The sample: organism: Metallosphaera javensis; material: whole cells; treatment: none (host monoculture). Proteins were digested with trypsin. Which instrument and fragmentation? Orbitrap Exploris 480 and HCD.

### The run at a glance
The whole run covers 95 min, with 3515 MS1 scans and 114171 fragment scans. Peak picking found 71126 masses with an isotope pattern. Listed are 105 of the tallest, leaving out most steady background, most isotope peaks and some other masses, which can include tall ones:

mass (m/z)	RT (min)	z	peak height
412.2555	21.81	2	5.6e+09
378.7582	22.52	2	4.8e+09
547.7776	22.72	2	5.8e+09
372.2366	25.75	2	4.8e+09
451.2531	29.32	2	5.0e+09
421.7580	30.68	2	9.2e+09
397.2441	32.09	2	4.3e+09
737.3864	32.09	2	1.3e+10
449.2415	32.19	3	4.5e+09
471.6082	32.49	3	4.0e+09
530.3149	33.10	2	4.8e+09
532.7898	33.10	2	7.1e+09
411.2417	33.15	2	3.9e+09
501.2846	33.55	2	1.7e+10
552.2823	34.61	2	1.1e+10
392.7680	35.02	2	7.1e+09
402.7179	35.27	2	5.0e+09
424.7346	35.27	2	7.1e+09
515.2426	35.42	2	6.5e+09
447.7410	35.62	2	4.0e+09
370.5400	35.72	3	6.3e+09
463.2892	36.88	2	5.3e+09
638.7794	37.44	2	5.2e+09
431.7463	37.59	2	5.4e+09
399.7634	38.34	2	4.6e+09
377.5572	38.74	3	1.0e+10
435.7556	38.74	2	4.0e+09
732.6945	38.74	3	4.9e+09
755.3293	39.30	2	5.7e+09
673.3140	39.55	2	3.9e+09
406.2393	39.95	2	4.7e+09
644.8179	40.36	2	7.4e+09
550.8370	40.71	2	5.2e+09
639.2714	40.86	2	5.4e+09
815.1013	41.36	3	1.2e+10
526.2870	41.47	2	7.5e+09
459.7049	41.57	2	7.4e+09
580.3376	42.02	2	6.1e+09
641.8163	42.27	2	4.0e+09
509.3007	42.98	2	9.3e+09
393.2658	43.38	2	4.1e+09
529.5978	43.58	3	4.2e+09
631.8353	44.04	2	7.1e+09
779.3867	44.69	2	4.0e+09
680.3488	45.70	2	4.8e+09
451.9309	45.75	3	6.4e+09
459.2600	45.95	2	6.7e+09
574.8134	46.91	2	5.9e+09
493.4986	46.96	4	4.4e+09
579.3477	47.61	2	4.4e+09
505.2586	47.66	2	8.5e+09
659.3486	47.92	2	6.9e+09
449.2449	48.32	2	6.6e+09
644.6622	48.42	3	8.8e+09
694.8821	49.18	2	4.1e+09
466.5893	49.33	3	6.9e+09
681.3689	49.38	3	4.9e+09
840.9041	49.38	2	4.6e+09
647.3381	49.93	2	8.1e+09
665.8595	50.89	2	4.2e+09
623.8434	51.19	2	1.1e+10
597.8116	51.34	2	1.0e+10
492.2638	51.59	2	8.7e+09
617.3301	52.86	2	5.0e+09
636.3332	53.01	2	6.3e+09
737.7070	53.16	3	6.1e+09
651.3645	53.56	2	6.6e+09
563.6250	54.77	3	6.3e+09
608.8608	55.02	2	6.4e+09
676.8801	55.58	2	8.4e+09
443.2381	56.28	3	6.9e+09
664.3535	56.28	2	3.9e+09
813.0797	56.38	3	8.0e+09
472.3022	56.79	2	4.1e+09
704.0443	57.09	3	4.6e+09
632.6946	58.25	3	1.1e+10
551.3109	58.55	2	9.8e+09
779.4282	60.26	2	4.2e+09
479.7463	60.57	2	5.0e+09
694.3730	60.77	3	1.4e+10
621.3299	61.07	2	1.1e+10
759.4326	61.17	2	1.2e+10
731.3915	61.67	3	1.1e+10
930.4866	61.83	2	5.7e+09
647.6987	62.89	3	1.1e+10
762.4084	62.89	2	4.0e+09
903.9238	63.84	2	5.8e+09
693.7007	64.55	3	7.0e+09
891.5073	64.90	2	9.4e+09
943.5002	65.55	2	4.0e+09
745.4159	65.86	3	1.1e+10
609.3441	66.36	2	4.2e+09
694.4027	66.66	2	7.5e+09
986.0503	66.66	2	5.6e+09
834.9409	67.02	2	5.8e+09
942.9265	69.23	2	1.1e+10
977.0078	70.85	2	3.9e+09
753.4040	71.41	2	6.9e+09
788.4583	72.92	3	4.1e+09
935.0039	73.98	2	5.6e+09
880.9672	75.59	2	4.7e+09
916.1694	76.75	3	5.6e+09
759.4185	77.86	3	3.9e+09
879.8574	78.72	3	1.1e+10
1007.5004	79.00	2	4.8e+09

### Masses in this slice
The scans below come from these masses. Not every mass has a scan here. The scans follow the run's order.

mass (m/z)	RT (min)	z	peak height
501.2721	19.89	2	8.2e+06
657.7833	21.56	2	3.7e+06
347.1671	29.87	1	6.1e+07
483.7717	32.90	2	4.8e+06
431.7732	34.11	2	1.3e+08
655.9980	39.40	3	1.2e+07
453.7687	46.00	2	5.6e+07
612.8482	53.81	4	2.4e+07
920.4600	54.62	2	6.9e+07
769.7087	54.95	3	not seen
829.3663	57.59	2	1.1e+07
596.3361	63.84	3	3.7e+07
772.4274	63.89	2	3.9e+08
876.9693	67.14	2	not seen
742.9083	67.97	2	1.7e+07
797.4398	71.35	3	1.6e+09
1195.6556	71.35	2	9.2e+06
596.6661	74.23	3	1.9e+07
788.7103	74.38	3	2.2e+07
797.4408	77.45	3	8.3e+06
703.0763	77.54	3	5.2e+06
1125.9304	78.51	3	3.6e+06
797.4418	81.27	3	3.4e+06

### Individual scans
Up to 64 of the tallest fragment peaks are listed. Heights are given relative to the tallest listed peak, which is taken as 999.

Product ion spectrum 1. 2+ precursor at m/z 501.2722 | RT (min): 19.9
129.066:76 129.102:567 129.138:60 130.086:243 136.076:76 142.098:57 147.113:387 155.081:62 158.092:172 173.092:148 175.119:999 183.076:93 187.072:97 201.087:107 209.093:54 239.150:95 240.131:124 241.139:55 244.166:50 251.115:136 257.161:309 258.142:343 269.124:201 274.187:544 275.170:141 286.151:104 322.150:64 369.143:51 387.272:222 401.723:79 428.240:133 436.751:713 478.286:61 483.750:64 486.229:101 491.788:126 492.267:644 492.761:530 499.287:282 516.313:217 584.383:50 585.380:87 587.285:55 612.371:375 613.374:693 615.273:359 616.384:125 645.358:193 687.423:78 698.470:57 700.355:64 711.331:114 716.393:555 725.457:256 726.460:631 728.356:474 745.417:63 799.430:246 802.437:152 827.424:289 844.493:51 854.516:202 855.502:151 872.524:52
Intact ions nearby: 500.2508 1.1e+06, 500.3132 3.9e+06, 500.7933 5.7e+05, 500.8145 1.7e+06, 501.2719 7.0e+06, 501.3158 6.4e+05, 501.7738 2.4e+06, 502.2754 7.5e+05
Likeliest peptide: ERAEELVR
Confidence in the match: near certain
Could also be: -
Assignments:
mz,ion
175.12,y1
436.75,y7(2+)
492.27,precursor-H2O(2+)
716.39,y6
274.19,y2
492.76,precursor-NH3(2+)
728.36,b6
615.27,b5
257.16,y2-NH3
827.42,b7
499.29,y4-NH3
799.43,a7
387.27,y3
516.31,y4
269.12,b2-NH3
645.36,y5
158.09,y1-NH3
173.09,int AE-CO
428.24,y7-NH3(2+)
711.33,b6-NH3
201.09,int AE
286.15,b2
486.23,b4
183.08,int AE-H2O

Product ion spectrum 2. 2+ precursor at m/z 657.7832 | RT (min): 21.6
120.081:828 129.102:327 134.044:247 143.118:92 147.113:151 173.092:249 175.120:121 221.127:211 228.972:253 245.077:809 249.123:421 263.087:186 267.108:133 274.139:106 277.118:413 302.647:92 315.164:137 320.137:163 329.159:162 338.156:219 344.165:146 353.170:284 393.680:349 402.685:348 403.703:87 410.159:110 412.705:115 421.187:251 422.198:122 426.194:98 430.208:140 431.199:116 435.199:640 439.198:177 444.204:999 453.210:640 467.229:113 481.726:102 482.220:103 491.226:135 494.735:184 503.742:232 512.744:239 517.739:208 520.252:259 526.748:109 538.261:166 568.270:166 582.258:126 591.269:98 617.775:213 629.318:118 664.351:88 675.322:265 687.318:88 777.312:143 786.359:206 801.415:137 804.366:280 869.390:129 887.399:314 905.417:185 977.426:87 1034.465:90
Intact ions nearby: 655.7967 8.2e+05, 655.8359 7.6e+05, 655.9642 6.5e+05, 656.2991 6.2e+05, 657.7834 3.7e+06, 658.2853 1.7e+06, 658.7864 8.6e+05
Likeliest peptide: EAHTVHETFED
Confidence in the match: near certain
Could also be: -
Assignments:
mz,ion
444.20,b8-H2O(2+)
120.08,Imm-F
245.08,y2-H2O
453.21,b8(2+)
249.12,int TF
277.12,int FE
393.68,b7-H2O(2+)
402.69,b7(2+)
887.40,b8-H2O
804.37,b7
675.32,b6
520.25,b5-H2O
421.19,b4-H2O
173.09,a2
134.04,y1
221.13,int TF-CO
517.74,b9-H2O(2+)
786.36,b7-H2O
263.09,y2
905.42,b8
439.20,b4
538.26,b5
320.14,b3-H2O
329.16,b6-H2O(2+)
777.31,y6
267.11,int HE
582.26,b10-H2O(2+)
467.23,int TVHE
410.16,y3
526.75,b9(2+)
591.27,b10(2+)
1034.47,b9-H2O
977.43,y8

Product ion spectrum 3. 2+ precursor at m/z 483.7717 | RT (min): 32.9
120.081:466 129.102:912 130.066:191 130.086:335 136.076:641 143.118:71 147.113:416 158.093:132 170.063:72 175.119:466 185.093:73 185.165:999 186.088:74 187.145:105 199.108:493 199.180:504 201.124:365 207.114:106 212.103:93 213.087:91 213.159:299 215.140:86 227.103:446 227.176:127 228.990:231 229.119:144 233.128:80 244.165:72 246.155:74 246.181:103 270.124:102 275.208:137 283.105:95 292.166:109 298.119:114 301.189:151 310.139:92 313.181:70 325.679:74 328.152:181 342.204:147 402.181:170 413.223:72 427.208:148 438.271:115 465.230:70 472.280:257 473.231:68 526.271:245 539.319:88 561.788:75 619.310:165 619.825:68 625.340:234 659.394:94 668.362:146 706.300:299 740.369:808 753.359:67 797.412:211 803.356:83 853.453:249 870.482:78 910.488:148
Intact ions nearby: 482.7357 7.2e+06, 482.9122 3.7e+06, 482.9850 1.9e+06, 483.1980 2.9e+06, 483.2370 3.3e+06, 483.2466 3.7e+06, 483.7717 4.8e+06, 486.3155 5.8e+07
Likeliest peptide: IIDVVHDR
Confidence in the match: near certain
Could also be: -
Assignments:
mz,ion
740.37,y6
199.18,a2
175.12,y1
853.45,y7
526.27,y4
625.34,y5
427.21,y3
342.20,b3
158.09,y1-NH3
227.18,b2
659.39,b6-H2O

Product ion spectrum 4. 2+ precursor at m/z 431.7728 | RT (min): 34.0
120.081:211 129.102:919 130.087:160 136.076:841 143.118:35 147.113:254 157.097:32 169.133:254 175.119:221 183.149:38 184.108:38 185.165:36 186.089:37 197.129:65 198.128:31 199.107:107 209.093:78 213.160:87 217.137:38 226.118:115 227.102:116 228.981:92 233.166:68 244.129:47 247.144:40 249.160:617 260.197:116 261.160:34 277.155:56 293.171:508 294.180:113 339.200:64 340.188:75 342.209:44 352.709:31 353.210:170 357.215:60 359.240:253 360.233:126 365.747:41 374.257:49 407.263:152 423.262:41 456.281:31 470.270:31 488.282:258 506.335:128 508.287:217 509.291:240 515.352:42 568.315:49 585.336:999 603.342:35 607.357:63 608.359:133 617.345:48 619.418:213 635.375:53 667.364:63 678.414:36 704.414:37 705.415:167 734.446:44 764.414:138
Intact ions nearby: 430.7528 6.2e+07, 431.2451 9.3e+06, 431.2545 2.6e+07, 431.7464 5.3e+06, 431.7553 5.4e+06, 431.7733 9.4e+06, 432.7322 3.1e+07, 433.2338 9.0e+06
Likeliest peptide: KVEVIFK
Confidence in the match: very likely
Could also be: -
Assignments:
mz,ion
129.10,y1-H2O
147.11,y1
120.08,Imm-F
130.09,y1-NH3
407.26,y3
506.34,y4
294.18,y2
340.19,b3-NH3
339.20,b3-H2O
357.22,b3
277.16,y2-NH3
635.38,y5
734.45,y6
423.26,precursor-NH3(2+)
456.28,b4

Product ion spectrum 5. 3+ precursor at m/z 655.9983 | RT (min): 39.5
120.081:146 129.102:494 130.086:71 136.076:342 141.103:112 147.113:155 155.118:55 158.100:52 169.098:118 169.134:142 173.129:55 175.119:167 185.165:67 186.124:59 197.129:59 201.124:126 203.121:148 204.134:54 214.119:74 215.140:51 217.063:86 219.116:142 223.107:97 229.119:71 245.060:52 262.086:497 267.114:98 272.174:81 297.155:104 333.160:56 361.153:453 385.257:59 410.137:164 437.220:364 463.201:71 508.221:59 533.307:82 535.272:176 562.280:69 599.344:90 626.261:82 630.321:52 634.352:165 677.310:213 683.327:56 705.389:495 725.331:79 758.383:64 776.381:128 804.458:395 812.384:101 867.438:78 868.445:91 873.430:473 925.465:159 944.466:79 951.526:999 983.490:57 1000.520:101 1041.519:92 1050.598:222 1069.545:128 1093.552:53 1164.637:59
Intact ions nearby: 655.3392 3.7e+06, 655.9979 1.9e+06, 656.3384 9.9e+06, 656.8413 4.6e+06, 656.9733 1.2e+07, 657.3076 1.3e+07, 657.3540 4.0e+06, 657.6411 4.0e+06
Likeliest peptide: YYKEVELPAPVDENTAK
Confidence in the match: near certain
Could also be: -
Assignments:
mz,ion
129.10,y1-H2O
873.43,y8
437.22,y8(2+)
136.08,Imm-Y
677.31,y6
925.47,b7
147.11,y1
219.12,b3-H2O(2+)
776.38,y7
201.12,y2-NH3
812.38,b6
1041.52,y10
944.47,y9
130.09,y1-NH3
562.28,y5
983.49,precursor(2+)
683.33,b5
1093.55,b9
Looks chimeric with: M[Oxidation]NVFVATGSTLR/2 at m/z 656.34, with y1 175.12, b2 262.09, b3 361.15, b4 508.22, y5 533.31, y6 634.35, y7 705.39, y8 804.46, y9 951.53, y10 1050.60, y11 1164.64

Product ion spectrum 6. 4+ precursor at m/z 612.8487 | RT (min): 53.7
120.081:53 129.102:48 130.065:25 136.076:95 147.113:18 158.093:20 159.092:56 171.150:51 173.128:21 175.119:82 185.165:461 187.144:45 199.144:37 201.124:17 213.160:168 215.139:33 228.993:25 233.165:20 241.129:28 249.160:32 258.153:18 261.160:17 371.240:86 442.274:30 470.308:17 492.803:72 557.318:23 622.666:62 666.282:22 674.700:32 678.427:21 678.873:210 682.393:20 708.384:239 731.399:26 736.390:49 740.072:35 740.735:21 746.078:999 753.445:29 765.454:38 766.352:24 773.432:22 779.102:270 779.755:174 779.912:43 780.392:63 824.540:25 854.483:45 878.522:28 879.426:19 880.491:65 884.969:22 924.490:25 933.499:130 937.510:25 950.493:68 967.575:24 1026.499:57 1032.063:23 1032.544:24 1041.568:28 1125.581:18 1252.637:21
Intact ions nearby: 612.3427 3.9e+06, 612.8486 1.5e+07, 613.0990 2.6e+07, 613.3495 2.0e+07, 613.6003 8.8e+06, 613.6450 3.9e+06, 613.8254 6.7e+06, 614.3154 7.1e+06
Likeliest peptide: IVITRPPLSDGWELTATRPVAR
Confidence in the match: near certain
Could also be: -
Assignments:
mz,ion
746.08,y20(3+)
185.17,a2
779.10,y21(3+)
708.38,y19(3+)
678.87,y12(2+)
213.16,b2
933.50,y17(2+)
371.24,int ITR
175.12,y1
492.80,y9(2+)
622.67,y17(3+)
159.09,Imm-W
736.39,y13(2+)
854.48,y8-NH3
187.14,int IT-CO
215.14,int IT
674.70,y18(3+)
442.27,y4
753.45,y7-NH3
924.49,y17-H2O(2+)
967.58,y9-NH3
557.32,y10(2+)
884.97,y16(2+)
173.13,int LS-CO
682.39,y6-NH3
158.09,y1-NH3
470.31,int VITR
201.12,int LS

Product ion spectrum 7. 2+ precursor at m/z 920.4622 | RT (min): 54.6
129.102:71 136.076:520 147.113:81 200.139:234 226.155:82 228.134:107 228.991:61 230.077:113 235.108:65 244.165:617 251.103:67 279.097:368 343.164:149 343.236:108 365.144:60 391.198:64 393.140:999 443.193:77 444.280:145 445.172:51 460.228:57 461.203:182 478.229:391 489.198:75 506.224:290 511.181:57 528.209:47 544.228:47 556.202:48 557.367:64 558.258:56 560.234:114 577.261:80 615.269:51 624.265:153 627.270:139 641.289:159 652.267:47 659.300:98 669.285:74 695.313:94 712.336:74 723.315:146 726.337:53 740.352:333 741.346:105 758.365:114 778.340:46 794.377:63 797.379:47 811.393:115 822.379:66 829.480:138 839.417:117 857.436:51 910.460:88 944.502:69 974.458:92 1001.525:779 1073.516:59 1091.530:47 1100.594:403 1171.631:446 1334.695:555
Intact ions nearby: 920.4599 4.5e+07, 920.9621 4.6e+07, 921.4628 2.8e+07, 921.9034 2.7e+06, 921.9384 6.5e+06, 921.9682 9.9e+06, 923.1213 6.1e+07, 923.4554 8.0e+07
Likeliest peptide: YDNIYAVGDSNALTVPK
Confidence in the match: near certain
Could also be: -
Assignments:
mz,ion
393.14,b3
1001.53,y10
244.17,y2
1334.70,y13
136.08,Imm-Y
1171.63,y12
1100.59,y11
478.23,a4
279.10,b2
506.22,b4
200.14,int NI-CO
641.29,a5
444.28,y4
829.48,y8
230.08,int DN
343.24,y3
228.13,int NI
226.16,y2-H2O
147.11,y1
489.20,b4-NH3
669.29,b5
129.10,y1-H2O
944.50,y9
251.10,a2
235.11,int YA
557.37,y5
391.20,int NIY
365.14,a3
652.27,b5-NH3

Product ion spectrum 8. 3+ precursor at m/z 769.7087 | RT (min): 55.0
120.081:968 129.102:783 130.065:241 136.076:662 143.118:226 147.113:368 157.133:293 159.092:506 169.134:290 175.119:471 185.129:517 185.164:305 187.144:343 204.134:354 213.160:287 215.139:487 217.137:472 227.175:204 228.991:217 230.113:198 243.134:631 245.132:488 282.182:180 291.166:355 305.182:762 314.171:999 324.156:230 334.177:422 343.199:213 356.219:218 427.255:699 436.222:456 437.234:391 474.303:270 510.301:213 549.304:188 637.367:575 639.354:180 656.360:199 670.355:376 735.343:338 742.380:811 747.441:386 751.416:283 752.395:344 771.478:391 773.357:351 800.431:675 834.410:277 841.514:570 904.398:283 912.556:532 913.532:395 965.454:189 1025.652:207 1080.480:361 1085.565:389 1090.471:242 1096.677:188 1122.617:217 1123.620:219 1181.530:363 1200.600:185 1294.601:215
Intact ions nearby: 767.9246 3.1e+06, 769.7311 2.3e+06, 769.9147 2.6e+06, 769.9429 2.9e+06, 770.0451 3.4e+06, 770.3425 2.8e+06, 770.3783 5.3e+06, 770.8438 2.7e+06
Likeliest peptide: TLKESTDAFNDGDLYYTVVR
Confidence in the match: very likely
Could also be: -
Assignments:
mz,ion
120.08,Imm-F
800.43,y6
136.08,Imm-Y
637.37,y5
215.14,b2
175.12,y1
1085.57,y9
187.14,a2
474.30,y4
1200.60,y10

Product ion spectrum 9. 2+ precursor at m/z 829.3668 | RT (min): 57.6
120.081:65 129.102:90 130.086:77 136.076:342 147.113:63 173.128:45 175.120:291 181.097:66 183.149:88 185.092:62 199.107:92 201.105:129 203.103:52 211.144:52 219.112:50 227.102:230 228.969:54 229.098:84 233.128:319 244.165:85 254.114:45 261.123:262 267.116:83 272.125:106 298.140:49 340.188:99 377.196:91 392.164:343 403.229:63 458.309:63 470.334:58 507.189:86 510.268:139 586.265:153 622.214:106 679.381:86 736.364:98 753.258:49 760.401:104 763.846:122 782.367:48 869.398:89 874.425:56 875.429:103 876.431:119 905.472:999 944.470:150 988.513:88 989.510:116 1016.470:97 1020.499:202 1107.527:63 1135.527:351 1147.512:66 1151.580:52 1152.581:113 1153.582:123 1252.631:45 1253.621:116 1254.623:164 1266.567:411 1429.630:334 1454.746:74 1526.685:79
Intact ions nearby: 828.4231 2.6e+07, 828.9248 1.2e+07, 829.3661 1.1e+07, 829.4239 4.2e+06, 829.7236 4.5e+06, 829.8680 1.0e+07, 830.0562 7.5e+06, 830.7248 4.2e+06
Likeliest peptide: MPYMDDPEYIVER
Confidence in the match: near certain
Could also be: -
Assignments:
mz,ion
905.47,y7
1266.57,y10
1135.53,y9
392.16,b3
136.08,Imm-Y
1429.63,y11
233.13,int PY-CO
175.12,y1
261.12,int PY
227.10,int PE
1020.50,y8
201.11,a2
763.85,y12(2+)
622.21,int PYMDD
199.11,int PE-CO
679.38,y5
507.19,int PYMD
229.10,b2
1526.69,y12
403.23,y3
753.26,b6

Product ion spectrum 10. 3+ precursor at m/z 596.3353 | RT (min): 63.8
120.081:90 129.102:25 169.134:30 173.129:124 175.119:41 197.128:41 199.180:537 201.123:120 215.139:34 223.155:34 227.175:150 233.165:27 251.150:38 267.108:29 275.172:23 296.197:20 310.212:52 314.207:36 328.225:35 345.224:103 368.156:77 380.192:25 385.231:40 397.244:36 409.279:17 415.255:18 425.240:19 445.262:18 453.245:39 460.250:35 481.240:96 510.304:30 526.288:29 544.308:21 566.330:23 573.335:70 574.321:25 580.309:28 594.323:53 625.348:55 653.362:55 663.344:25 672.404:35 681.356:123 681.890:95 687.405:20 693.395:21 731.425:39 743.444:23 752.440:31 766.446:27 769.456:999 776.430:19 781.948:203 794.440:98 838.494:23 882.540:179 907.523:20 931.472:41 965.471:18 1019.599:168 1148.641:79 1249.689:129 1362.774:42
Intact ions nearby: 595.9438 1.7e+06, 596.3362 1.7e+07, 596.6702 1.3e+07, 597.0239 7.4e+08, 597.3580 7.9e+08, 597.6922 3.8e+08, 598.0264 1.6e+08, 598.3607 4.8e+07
Likeliest peptide: KAPSIVFIDEIDAIGAK
Confidence in the match: very likely
Could also be: -
Assignments:
mz,ion
201.12,y2-NH3
794.44,y15(2+)
120.08,Imm-F
931.47,y9
574.32,y6
129.10,y1-H2O
743.44,b7
275.17,y3
693.40,y13-H2O(2+)
687.41,y7
776.43,b15-H2O(2+)

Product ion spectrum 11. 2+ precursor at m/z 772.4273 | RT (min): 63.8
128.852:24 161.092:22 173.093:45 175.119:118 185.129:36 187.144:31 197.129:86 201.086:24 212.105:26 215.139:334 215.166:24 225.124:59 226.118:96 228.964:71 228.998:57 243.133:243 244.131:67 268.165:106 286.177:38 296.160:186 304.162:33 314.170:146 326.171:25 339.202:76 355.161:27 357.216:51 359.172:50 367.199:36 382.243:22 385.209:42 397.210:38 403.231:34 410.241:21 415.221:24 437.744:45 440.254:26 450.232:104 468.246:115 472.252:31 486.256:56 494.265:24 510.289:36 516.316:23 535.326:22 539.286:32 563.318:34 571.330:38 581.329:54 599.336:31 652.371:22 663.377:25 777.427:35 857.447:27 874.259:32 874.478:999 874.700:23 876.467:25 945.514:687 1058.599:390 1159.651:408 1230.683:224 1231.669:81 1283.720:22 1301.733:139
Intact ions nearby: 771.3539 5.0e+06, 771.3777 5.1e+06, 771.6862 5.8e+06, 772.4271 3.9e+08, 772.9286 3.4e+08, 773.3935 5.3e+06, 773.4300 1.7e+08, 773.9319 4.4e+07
Likeliest peptide: ELAATLAPNFIVER
Confidence in the match: near certain
Could also be: -
Assignments:
mz,ion
874.48,y7
945.51,y8
1159.65,y10
1058.60,y9
215.14,a2
243.13,b2
1230.68,y11
296.16,b3-H2O
314.17,b3
1301.73,y12
175.12,y1
468.25,b5-H2O
226.12,int AAT-H2O
244.13,int AAT
225.12,b2-H2O
486.26,b5
581.33,b6-H2O
359.17,int PNF
437.74,y7(2+)
173.09,int AT
385.21,b4
286.18,a3
185.13,int LA
367.20,b4-H2O
777.43,y6
403.23,y3
304.16,y2
599.34,b6
472.25,int PNFI
857.45,y7-NH3
663.38,y5
516.32,y4
652.37,b7-H2O
1283.72,y12-H2O

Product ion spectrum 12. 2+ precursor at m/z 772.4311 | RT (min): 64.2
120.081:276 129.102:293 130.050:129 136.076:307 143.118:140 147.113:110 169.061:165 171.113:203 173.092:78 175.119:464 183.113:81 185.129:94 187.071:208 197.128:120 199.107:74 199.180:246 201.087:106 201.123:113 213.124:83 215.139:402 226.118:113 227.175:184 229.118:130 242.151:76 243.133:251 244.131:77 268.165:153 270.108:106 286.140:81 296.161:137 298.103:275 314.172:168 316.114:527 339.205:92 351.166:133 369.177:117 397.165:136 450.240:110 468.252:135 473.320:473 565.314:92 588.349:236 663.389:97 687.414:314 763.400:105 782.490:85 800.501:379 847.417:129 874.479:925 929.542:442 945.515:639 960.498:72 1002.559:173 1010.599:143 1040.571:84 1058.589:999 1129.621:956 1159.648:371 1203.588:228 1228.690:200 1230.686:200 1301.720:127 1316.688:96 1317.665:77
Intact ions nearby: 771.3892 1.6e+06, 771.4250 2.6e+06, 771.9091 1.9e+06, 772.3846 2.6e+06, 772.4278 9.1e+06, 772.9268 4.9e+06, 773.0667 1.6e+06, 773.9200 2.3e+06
Same precursor as scan 11 and at about the same time. The peaks in common include scan 11's b3, y1, y5, y7, y8, y10, y11 and y12.
Likeliest peptide: ELAATLAPNFIVER
Confidence in the match: near certain
Could also be: -
Assignments:
mz,ion
874.48,y7
945.52,y8
175.12,y1
215.14,a2
1159.65,y10
120.08,Imm-F
243.13,b2
1230.69,y11
314.17,b3
296.16,b3-H2O
1301.72,y12
226.12,int AAT-H2O
663.39,y5
244.13,int AAT

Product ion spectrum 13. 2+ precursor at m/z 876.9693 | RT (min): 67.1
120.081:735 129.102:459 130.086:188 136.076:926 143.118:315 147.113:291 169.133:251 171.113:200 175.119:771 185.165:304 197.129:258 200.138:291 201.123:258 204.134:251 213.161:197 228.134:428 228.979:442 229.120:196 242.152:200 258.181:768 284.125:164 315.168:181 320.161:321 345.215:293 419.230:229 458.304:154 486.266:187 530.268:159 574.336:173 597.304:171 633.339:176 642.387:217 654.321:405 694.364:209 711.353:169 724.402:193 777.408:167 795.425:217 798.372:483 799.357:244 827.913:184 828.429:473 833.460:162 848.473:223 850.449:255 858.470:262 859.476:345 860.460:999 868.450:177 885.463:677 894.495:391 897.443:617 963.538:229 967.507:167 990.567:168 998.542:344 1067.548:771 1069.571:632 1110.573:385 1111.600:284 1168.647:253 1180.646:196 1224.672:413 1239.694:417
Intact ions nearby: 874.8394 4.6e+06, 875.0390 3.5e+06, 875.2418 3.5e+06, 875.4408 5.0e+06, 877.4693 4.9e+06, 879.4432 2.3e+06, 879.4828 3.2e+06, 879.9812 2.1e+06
Likeliest peptide: none found

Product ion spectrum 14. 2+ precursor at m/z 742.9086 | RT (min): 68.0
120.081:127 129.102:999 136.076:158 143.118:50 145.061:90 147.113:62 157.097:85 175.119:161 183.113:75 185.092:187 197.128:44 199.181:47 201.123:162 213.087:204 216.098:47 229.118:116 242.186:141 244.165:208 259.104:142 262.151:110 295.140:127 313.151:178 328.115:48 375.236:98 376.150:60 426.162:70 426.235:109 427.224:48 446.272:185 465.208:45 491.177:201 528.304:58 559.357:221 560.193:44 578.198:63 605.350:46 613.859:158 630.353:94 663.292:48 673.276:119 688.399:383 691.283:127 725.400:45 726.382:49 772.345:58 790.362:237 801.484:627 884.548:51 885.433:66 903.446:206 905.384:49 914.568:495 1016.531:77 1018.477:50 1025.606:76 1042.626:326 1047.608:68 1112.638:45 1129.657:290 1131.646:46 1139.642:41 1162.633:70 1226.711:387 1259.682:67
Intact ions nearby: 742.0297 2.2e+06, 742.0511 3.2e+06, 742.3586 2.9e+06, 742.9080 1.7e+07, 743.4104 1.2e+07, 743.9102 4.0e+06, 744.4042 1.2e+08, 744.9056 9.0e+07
Likeliest peptide: SGNPSQLLELALSR
Confidence in the match: near certain
Could also be: -
Assignments:
mz,ion
801.48,y7
914.57,y8
1226.71,y11
688.40,y6
1042.63,y9
1129.66,y10
559.36,y5
185.09,int PS
446.27,y4
313.15,int PSQ
201.12,int LS
175.12,y1
613.86,y11(2+)
259.10,b3
295.14,int PSQ-H2O
262.15,y2
426.24,int PSQL
375.24,y3
145.06,b2
157.10,int PS-CO
1025.61,y9-NH3
183.11,int LS-H2O
426.16,b5-NH3
216.10,int SQ
605.35,y11-NH3(2+)
1112.64,y10-NH3

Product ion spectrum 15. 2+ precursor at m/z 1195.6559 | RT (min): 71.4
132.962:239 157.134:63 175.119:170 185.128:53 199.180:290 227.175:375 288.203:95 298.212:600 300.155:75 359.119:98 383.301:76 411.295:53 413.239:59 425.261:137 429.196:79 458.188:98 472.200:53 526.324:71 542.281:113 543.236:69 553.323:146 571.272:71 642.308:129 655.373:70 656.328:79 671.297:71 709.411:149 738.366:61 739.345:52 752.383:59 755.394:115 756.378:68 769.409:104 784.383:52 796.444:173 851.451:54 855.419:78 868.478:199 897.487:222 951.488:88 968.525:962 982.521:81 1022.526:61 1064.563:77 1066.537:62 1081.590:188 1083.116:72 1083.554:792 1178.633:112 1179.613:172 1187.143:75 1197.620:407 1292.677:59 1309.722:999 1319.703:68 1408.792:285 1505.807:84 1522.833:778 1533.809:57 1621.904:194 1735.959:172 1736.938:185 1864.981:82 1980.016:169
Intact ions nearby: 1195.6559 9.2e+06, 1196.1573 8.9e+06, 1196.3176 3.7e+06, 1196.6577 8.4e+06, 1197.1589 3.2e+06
Likeliest peptide: IIAIDENVNVLIDATSGVQHLR
Confidence in the match: near certain
Could also be: -
Assignments:
mz,ion
1309.72,y12
968.53,y9
1083.55,y10
1522.83,y14
298.21,b3
227.18,b2
199.18,a2
1408.79,y13
897.49,y8
868.48,b8
1621.90,y15
1081.59,b10
796.44,y7
1735.96,y16
1179.61,y11-NH3
175.12,y1
1980.02,y18
709.41,y6
553.32,y4
425.26,y3
1178.63,y11-H2O
769.41,b7
458.19,int DENV
359.12,int DEN
288.20,y2
1505.81,y14-NH3
1864.98,y17
982.52,b9
429.20,int AIDE
1064.56,b10-NH3
383.30,a4
300.16,int AID
1187.14,precursor-NH3(2+)
526.32,b5
655.37,b6
157.13,int IA-CO
1066.54,y10-NH3
413.24,int IAID
752.38,b7-NH3
851.45,b8-NH3
472.20,int IDEN
411.30,b4
185.13,int IA

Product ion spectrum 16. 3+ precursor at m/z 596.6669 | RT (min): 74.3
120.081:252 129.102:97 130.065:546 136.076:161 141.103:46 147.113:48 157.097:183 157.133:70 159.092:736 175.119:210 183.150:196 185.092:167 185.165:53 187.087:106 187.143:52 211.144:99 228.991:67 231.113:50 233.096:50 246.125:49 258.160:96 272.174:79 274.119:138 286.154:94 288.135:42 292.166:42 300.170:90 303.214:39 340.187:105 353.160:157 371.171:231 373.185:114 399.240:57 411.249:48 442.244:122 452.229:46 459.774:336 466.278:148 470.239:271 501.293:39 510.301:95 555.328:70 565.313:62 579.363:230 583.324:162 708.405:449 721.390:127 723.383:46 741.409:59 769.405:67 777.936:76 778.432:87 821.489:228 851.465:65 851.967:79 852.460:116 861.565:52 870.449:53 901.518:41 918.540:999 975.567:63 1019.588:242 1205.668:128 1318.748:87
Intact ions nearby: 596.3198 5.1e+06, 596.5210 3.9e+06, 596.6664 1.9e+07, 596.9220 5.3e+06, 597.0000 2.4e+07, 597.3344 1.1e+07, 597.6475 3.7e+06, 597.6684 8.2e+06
Likeliest peptide: PSWVLWTPLEIYKR
Confidence in the match: near certain
Could also be: -
Assignments:
mz,ion
918.54,y7
159.09,Imm-W
708.41,y5
459.77,y7(2+)
470.24,b4
1019.59,y8
371.17,b3
579.36,y4
821.49,y6
175.12,y1
183.15,int PL-CO
157.10,a2
185.09,b2
583.32,b5
136.08,Imm-Y
353.16,b3-H2O
466.28,y3
274.12,int SW
1205.67,y9
442.24,a4
373.19,int SWV
340.19,int PLE
211.14,int PL
258.16,int WV-CO
510.30,y8(2+)
286.15,int WV
300.17,int LW
1318.75,y10
272.17,int LW-CO
555.33,a5
769.41,b6
565.31,b5-H2O
741.41,a6
399.24,int WVL
870.45,b7
246.13,int SW-CO
411.25,y6(2+)
452.23,b4-H2O
288.14,int WT
292.17,int YK
901.52,y7-NH3
303.21,y2
501.29,y8-H2O(2+)

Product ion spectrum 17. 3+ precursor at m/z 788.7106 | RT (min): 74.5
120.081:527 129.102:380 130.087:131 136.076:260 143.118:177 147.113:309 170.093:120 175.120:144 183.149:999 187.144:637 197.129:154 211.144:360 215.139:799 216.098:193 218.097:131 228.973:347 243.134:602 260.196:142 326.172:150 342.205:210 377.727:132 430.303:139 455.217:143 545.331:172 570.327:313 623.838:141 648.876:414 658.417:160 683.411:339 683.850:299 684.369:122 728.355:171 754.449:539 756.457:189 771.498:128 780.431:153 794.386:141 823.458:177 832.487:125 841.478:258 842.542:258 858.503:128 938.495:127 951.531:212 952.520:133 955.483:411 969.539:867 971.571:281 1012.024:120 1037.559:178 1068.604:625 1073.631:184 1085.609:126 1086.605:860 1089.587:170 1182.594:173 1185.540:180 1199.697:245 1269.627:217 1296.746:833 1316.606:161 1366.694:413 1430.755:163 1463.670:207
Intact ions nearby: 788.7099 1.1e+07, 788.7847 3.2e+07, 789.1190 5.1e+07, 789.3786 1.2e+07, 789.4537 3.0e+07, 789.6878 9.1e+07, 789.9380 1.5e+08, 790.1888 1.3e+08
Likeliest peptide: TLFLGTMHFMDLYNYDINR
Confidence in the match: very likely
Could also be: -
Assignments:
mz,ion
215.14,b2
187.14,a2
120.08,Imm-F
136.08,Imm-Y
1463.67,y11
1185.54,y9
1316.61,y10
197.13,b2-H2O
175.12,y1
794.39,y6

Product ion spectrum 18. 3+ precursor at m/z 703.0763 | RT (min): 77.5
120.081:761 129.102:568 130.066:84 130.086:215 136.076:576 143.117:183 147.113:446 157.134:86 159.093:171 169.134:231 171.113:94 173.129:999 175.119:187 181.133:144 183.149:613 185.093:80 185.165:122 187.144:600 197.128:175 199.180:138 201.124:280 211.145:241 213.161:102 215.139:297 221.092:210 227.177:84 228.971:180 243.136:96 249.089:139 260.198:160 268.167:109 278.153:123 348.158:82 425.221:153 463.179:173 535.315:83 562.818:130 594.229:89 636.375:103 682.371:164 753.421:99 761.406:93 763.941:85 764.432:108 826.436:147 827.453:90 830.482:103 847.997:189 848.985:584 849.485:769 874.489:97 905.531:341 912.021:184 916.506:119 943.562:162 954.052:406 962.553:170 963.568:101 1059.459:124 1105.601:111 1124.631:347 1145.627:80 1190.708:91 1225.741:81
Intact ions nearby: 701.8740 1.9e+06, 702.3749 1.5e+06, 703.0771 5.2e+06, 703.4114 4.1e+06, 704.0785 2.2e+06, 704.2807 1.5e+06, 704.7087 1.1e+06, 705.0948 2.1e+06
Likeliest peptide: SIPLGLLLRDYLAFTSSLK
Confidence in the match: near certain
Could also be: -
Assignments:
mz,ion
173.13,a2
849.49,y8-NH3
120.08,Imm-F
183.15,int IP-CO
848.99,y15(2+)
136.08,Imm-Y
129.10,y1-H2O
147.11,y1
954.05,y17(2+)
905.53,y16(2+)
201.12,b2
211.15,int IP
130.09,y1-NH3
143.12,int LG-CO
682.37,y6
260.20,y2
199.18,int LL-CO
268.17,int PLG
636.38,y17(3+)
753.42,y7
171.11,int LG
763.94,y13(2+)
227.18,int LL
535.32,y5

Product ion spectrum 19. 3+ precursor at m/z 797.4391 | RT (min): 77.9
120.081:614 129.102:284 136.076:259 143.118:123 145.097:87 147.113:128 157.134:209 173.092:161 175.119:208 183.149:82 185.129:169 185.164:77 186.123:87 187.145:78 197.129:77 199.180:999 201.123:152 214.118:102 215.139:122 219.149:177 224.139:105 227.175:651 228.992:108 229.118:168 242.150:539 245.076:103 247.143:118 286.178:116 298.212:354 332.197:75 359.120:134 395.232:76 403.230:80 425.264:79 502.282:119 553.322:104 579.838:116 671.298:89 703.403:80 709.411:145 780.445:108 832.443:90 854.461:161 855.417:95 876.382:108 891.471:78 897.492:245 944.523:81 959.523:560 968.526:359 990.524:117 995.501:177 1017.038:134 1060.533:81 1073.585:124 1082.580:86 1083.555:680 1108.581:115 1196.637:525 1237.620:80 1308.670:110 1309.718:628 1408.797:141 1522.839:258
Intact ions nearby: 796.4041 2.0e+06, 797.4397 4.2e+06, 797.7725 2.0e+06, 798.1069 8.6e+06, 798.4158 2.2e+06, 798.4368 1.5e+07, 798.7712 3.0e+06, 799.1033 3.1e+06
The same neutral mass as scan 15, in a different charge state, but 7 min later. Recurring here: scan 15's y4, y6, y8, y9, y10, y12, y13 and y14.
Likeliest peptide: IIAIDENVNVLIDATSGVQHLR
Confidence in the match: near certain
Could also be: -
Assignments:
mz,ion
199.18,a2
1083.56,y10
227.18,b2
1309.72,y12
1196.64,y11
968.53,y9
298.21,b3
1522.84,y14
897.49,y8
157.13,int IA-CO
175.12,y1
185.13,int IA
229.12,int ID
173.09,int AT
201.12,int ID-CO
709.41,y6
1408.80,y13
359.12,int DEN
990.52,y18(2+)
553.32,y4
245.08,int DE
214.12,int NV
186.12,int NV-CO
145.10,int AT-CO
1082.58,y20(2+)
425.26,y3

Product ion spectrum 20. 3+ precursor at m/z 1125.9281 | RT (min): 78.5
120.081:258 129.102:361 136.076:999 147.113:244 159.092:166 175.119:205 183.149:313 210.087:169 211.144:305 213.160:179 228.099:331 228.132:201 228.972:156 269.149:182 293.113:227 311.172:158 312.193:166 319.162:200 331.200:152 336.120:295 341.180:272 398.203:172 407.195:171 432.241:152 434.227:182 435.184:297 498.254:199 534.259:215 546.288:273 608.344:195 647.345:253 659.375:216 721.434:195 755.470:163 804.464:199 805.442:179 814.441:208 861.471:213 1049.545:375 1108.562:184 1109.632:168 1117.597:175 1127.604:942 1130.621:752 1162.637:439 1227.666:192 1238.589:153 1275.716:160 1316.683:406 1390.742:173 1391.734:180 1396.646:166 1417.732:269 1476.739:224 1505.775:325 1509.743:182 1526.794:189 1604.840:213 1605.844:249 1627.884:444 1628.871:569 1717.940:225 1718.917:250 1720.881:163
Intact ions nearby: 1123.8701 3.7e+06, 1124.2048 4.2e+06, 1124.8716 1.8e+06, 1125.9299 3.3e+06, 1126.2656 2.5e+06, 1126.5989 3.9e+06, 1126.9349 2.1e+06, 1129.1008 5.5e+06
Likeliest peptide: ASSIPVNSPIITLYEYPLTGEPNFLLNLGDK
Confidence in the match: very likely
Could also be: -
Assignments:
mz,ion
136.08,Imm-Y
1130.62,y10
1627.88,y15
1162.64,b12-H2O
1316.68,y12
129.10,y1-H2O
228.10,b3-H2O
546.29,y5
341.18,b4-H2O
1417.73,y13
120.08,Imm-F
147.11,y1
659.38,y6
814.44,y15(2+)
319.16,y3
498.25,int PLTGE
608.34,int PVNSPI
805.44,y15-H2O(2+)
398.20,int PVNS
312.19,int PLT
1275.72,b13-H2O
311.17,int PVN
432.24,y4

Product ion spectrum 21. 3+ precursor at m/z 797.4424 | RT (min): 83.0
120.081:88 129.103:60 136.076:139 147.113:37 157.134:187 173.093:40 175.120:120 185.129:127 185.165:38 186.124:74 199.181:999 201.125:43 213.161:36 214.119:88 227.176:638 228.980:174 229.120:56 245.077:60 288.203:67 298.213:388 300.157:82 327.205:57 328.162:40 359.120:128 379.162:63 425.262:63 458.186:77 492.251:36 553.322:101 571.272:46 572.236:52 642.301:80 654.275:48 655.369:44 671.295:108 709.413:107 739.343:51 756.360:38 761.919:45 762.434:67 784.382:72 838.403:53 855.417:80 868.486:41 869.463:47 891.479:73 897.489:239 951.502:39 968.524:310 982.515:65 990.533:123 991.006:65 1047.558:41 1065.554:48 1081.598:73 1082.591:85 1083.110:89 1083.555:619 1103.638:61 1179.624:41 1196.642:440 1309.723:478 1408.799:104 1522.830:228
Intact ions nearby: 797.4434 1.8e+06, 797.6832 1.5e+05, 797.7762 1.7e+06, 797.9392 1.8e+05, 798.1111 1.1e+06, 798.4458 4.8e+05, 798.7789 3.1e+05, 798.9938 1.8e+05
Same neutral mass as scan 15, at another charge, but 12 min later. Recurring here: scan 15's y4, y6, y8, y9, y10, y12, y13 and y14.
Likeliest peptide: IIAIDENVNVLIDATSGVQHLR
Confidence in the match: near certain
Could also be: -
Assignments:
mz,ion
199.18,a2
227.18,b2
1083.56,y10
1309.72,y12
1196.64,y11
298.21,b3
968.52,y9
897.49,y8
1522.83,y14
157.13,int IA-CO
359.12,int DEN
185.13,int IA
175.12,y1
709.41,y6
1408.80,y13
553.32,y4
214.12,int NV
1082.59,y20(2+)
300.16,int AID
458.19,int DENV
186.12,int NV-CO
1081.60,b10
288.20,y2
982.52,b9
425.26,y3
245.08,int DE
327.21,int NVL
229.12,int ID
1065.55,y10-H2O
761.92,y14(2+)
655.37,b6
201.13,int ID-CO
868.49,b8
1179.62,y11-NH3
173.09,int AT
328.16,int NVN
951.50,y9-NH3
185.17,int VL-CO
213.16,int VL

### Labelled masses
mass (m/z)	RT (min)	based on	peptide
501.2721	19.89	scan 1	ERAEELVR
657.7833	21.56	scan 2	EAHTVHETFED
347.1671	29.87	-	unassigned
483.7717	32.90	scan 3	IIDVVHDR
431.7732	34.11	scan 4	KVEVIFK
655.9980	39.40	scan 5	YYKEVELPAPVDENTAK
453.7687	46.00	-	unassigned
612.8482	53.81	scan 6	IVITRPPLSDGWELTATRPVAR
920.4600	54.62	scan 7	YDNIYAVGDSNALTVPK
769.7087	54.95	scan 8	TLKESTDAFNDGDLYYTVVR
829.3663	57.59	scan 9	MPYMDDPEYIVER
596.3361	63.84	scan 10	KAPSIVFIDEIDAIGAK
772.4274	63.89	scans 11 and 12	ELAATLAPNFIVER
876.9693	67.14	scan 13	unassigned
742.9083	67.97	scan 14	SGNPSQLLELALSR
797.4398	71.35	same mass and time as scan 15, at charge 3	IIAIDENVNVLIDATSGVQHLR
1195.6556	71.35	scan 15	IIAIDENVNVLIDATSGVQHLR
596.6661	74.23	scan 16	PSWVLWTPLEIYKR
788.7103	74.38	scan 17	TLFLGTMHFMDLYNYDINR
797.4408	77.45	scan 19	IIAIDENVNVLIDATSGVQHLR
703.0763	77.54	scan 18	SIPLGLLLRDYLAFTSSLK
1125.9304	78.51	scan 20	ASSIPVNSPIITLYEYPLTGEPNFLLNLGDK
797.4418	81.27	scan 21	IIAIDENVNVLIDATSGVQHLR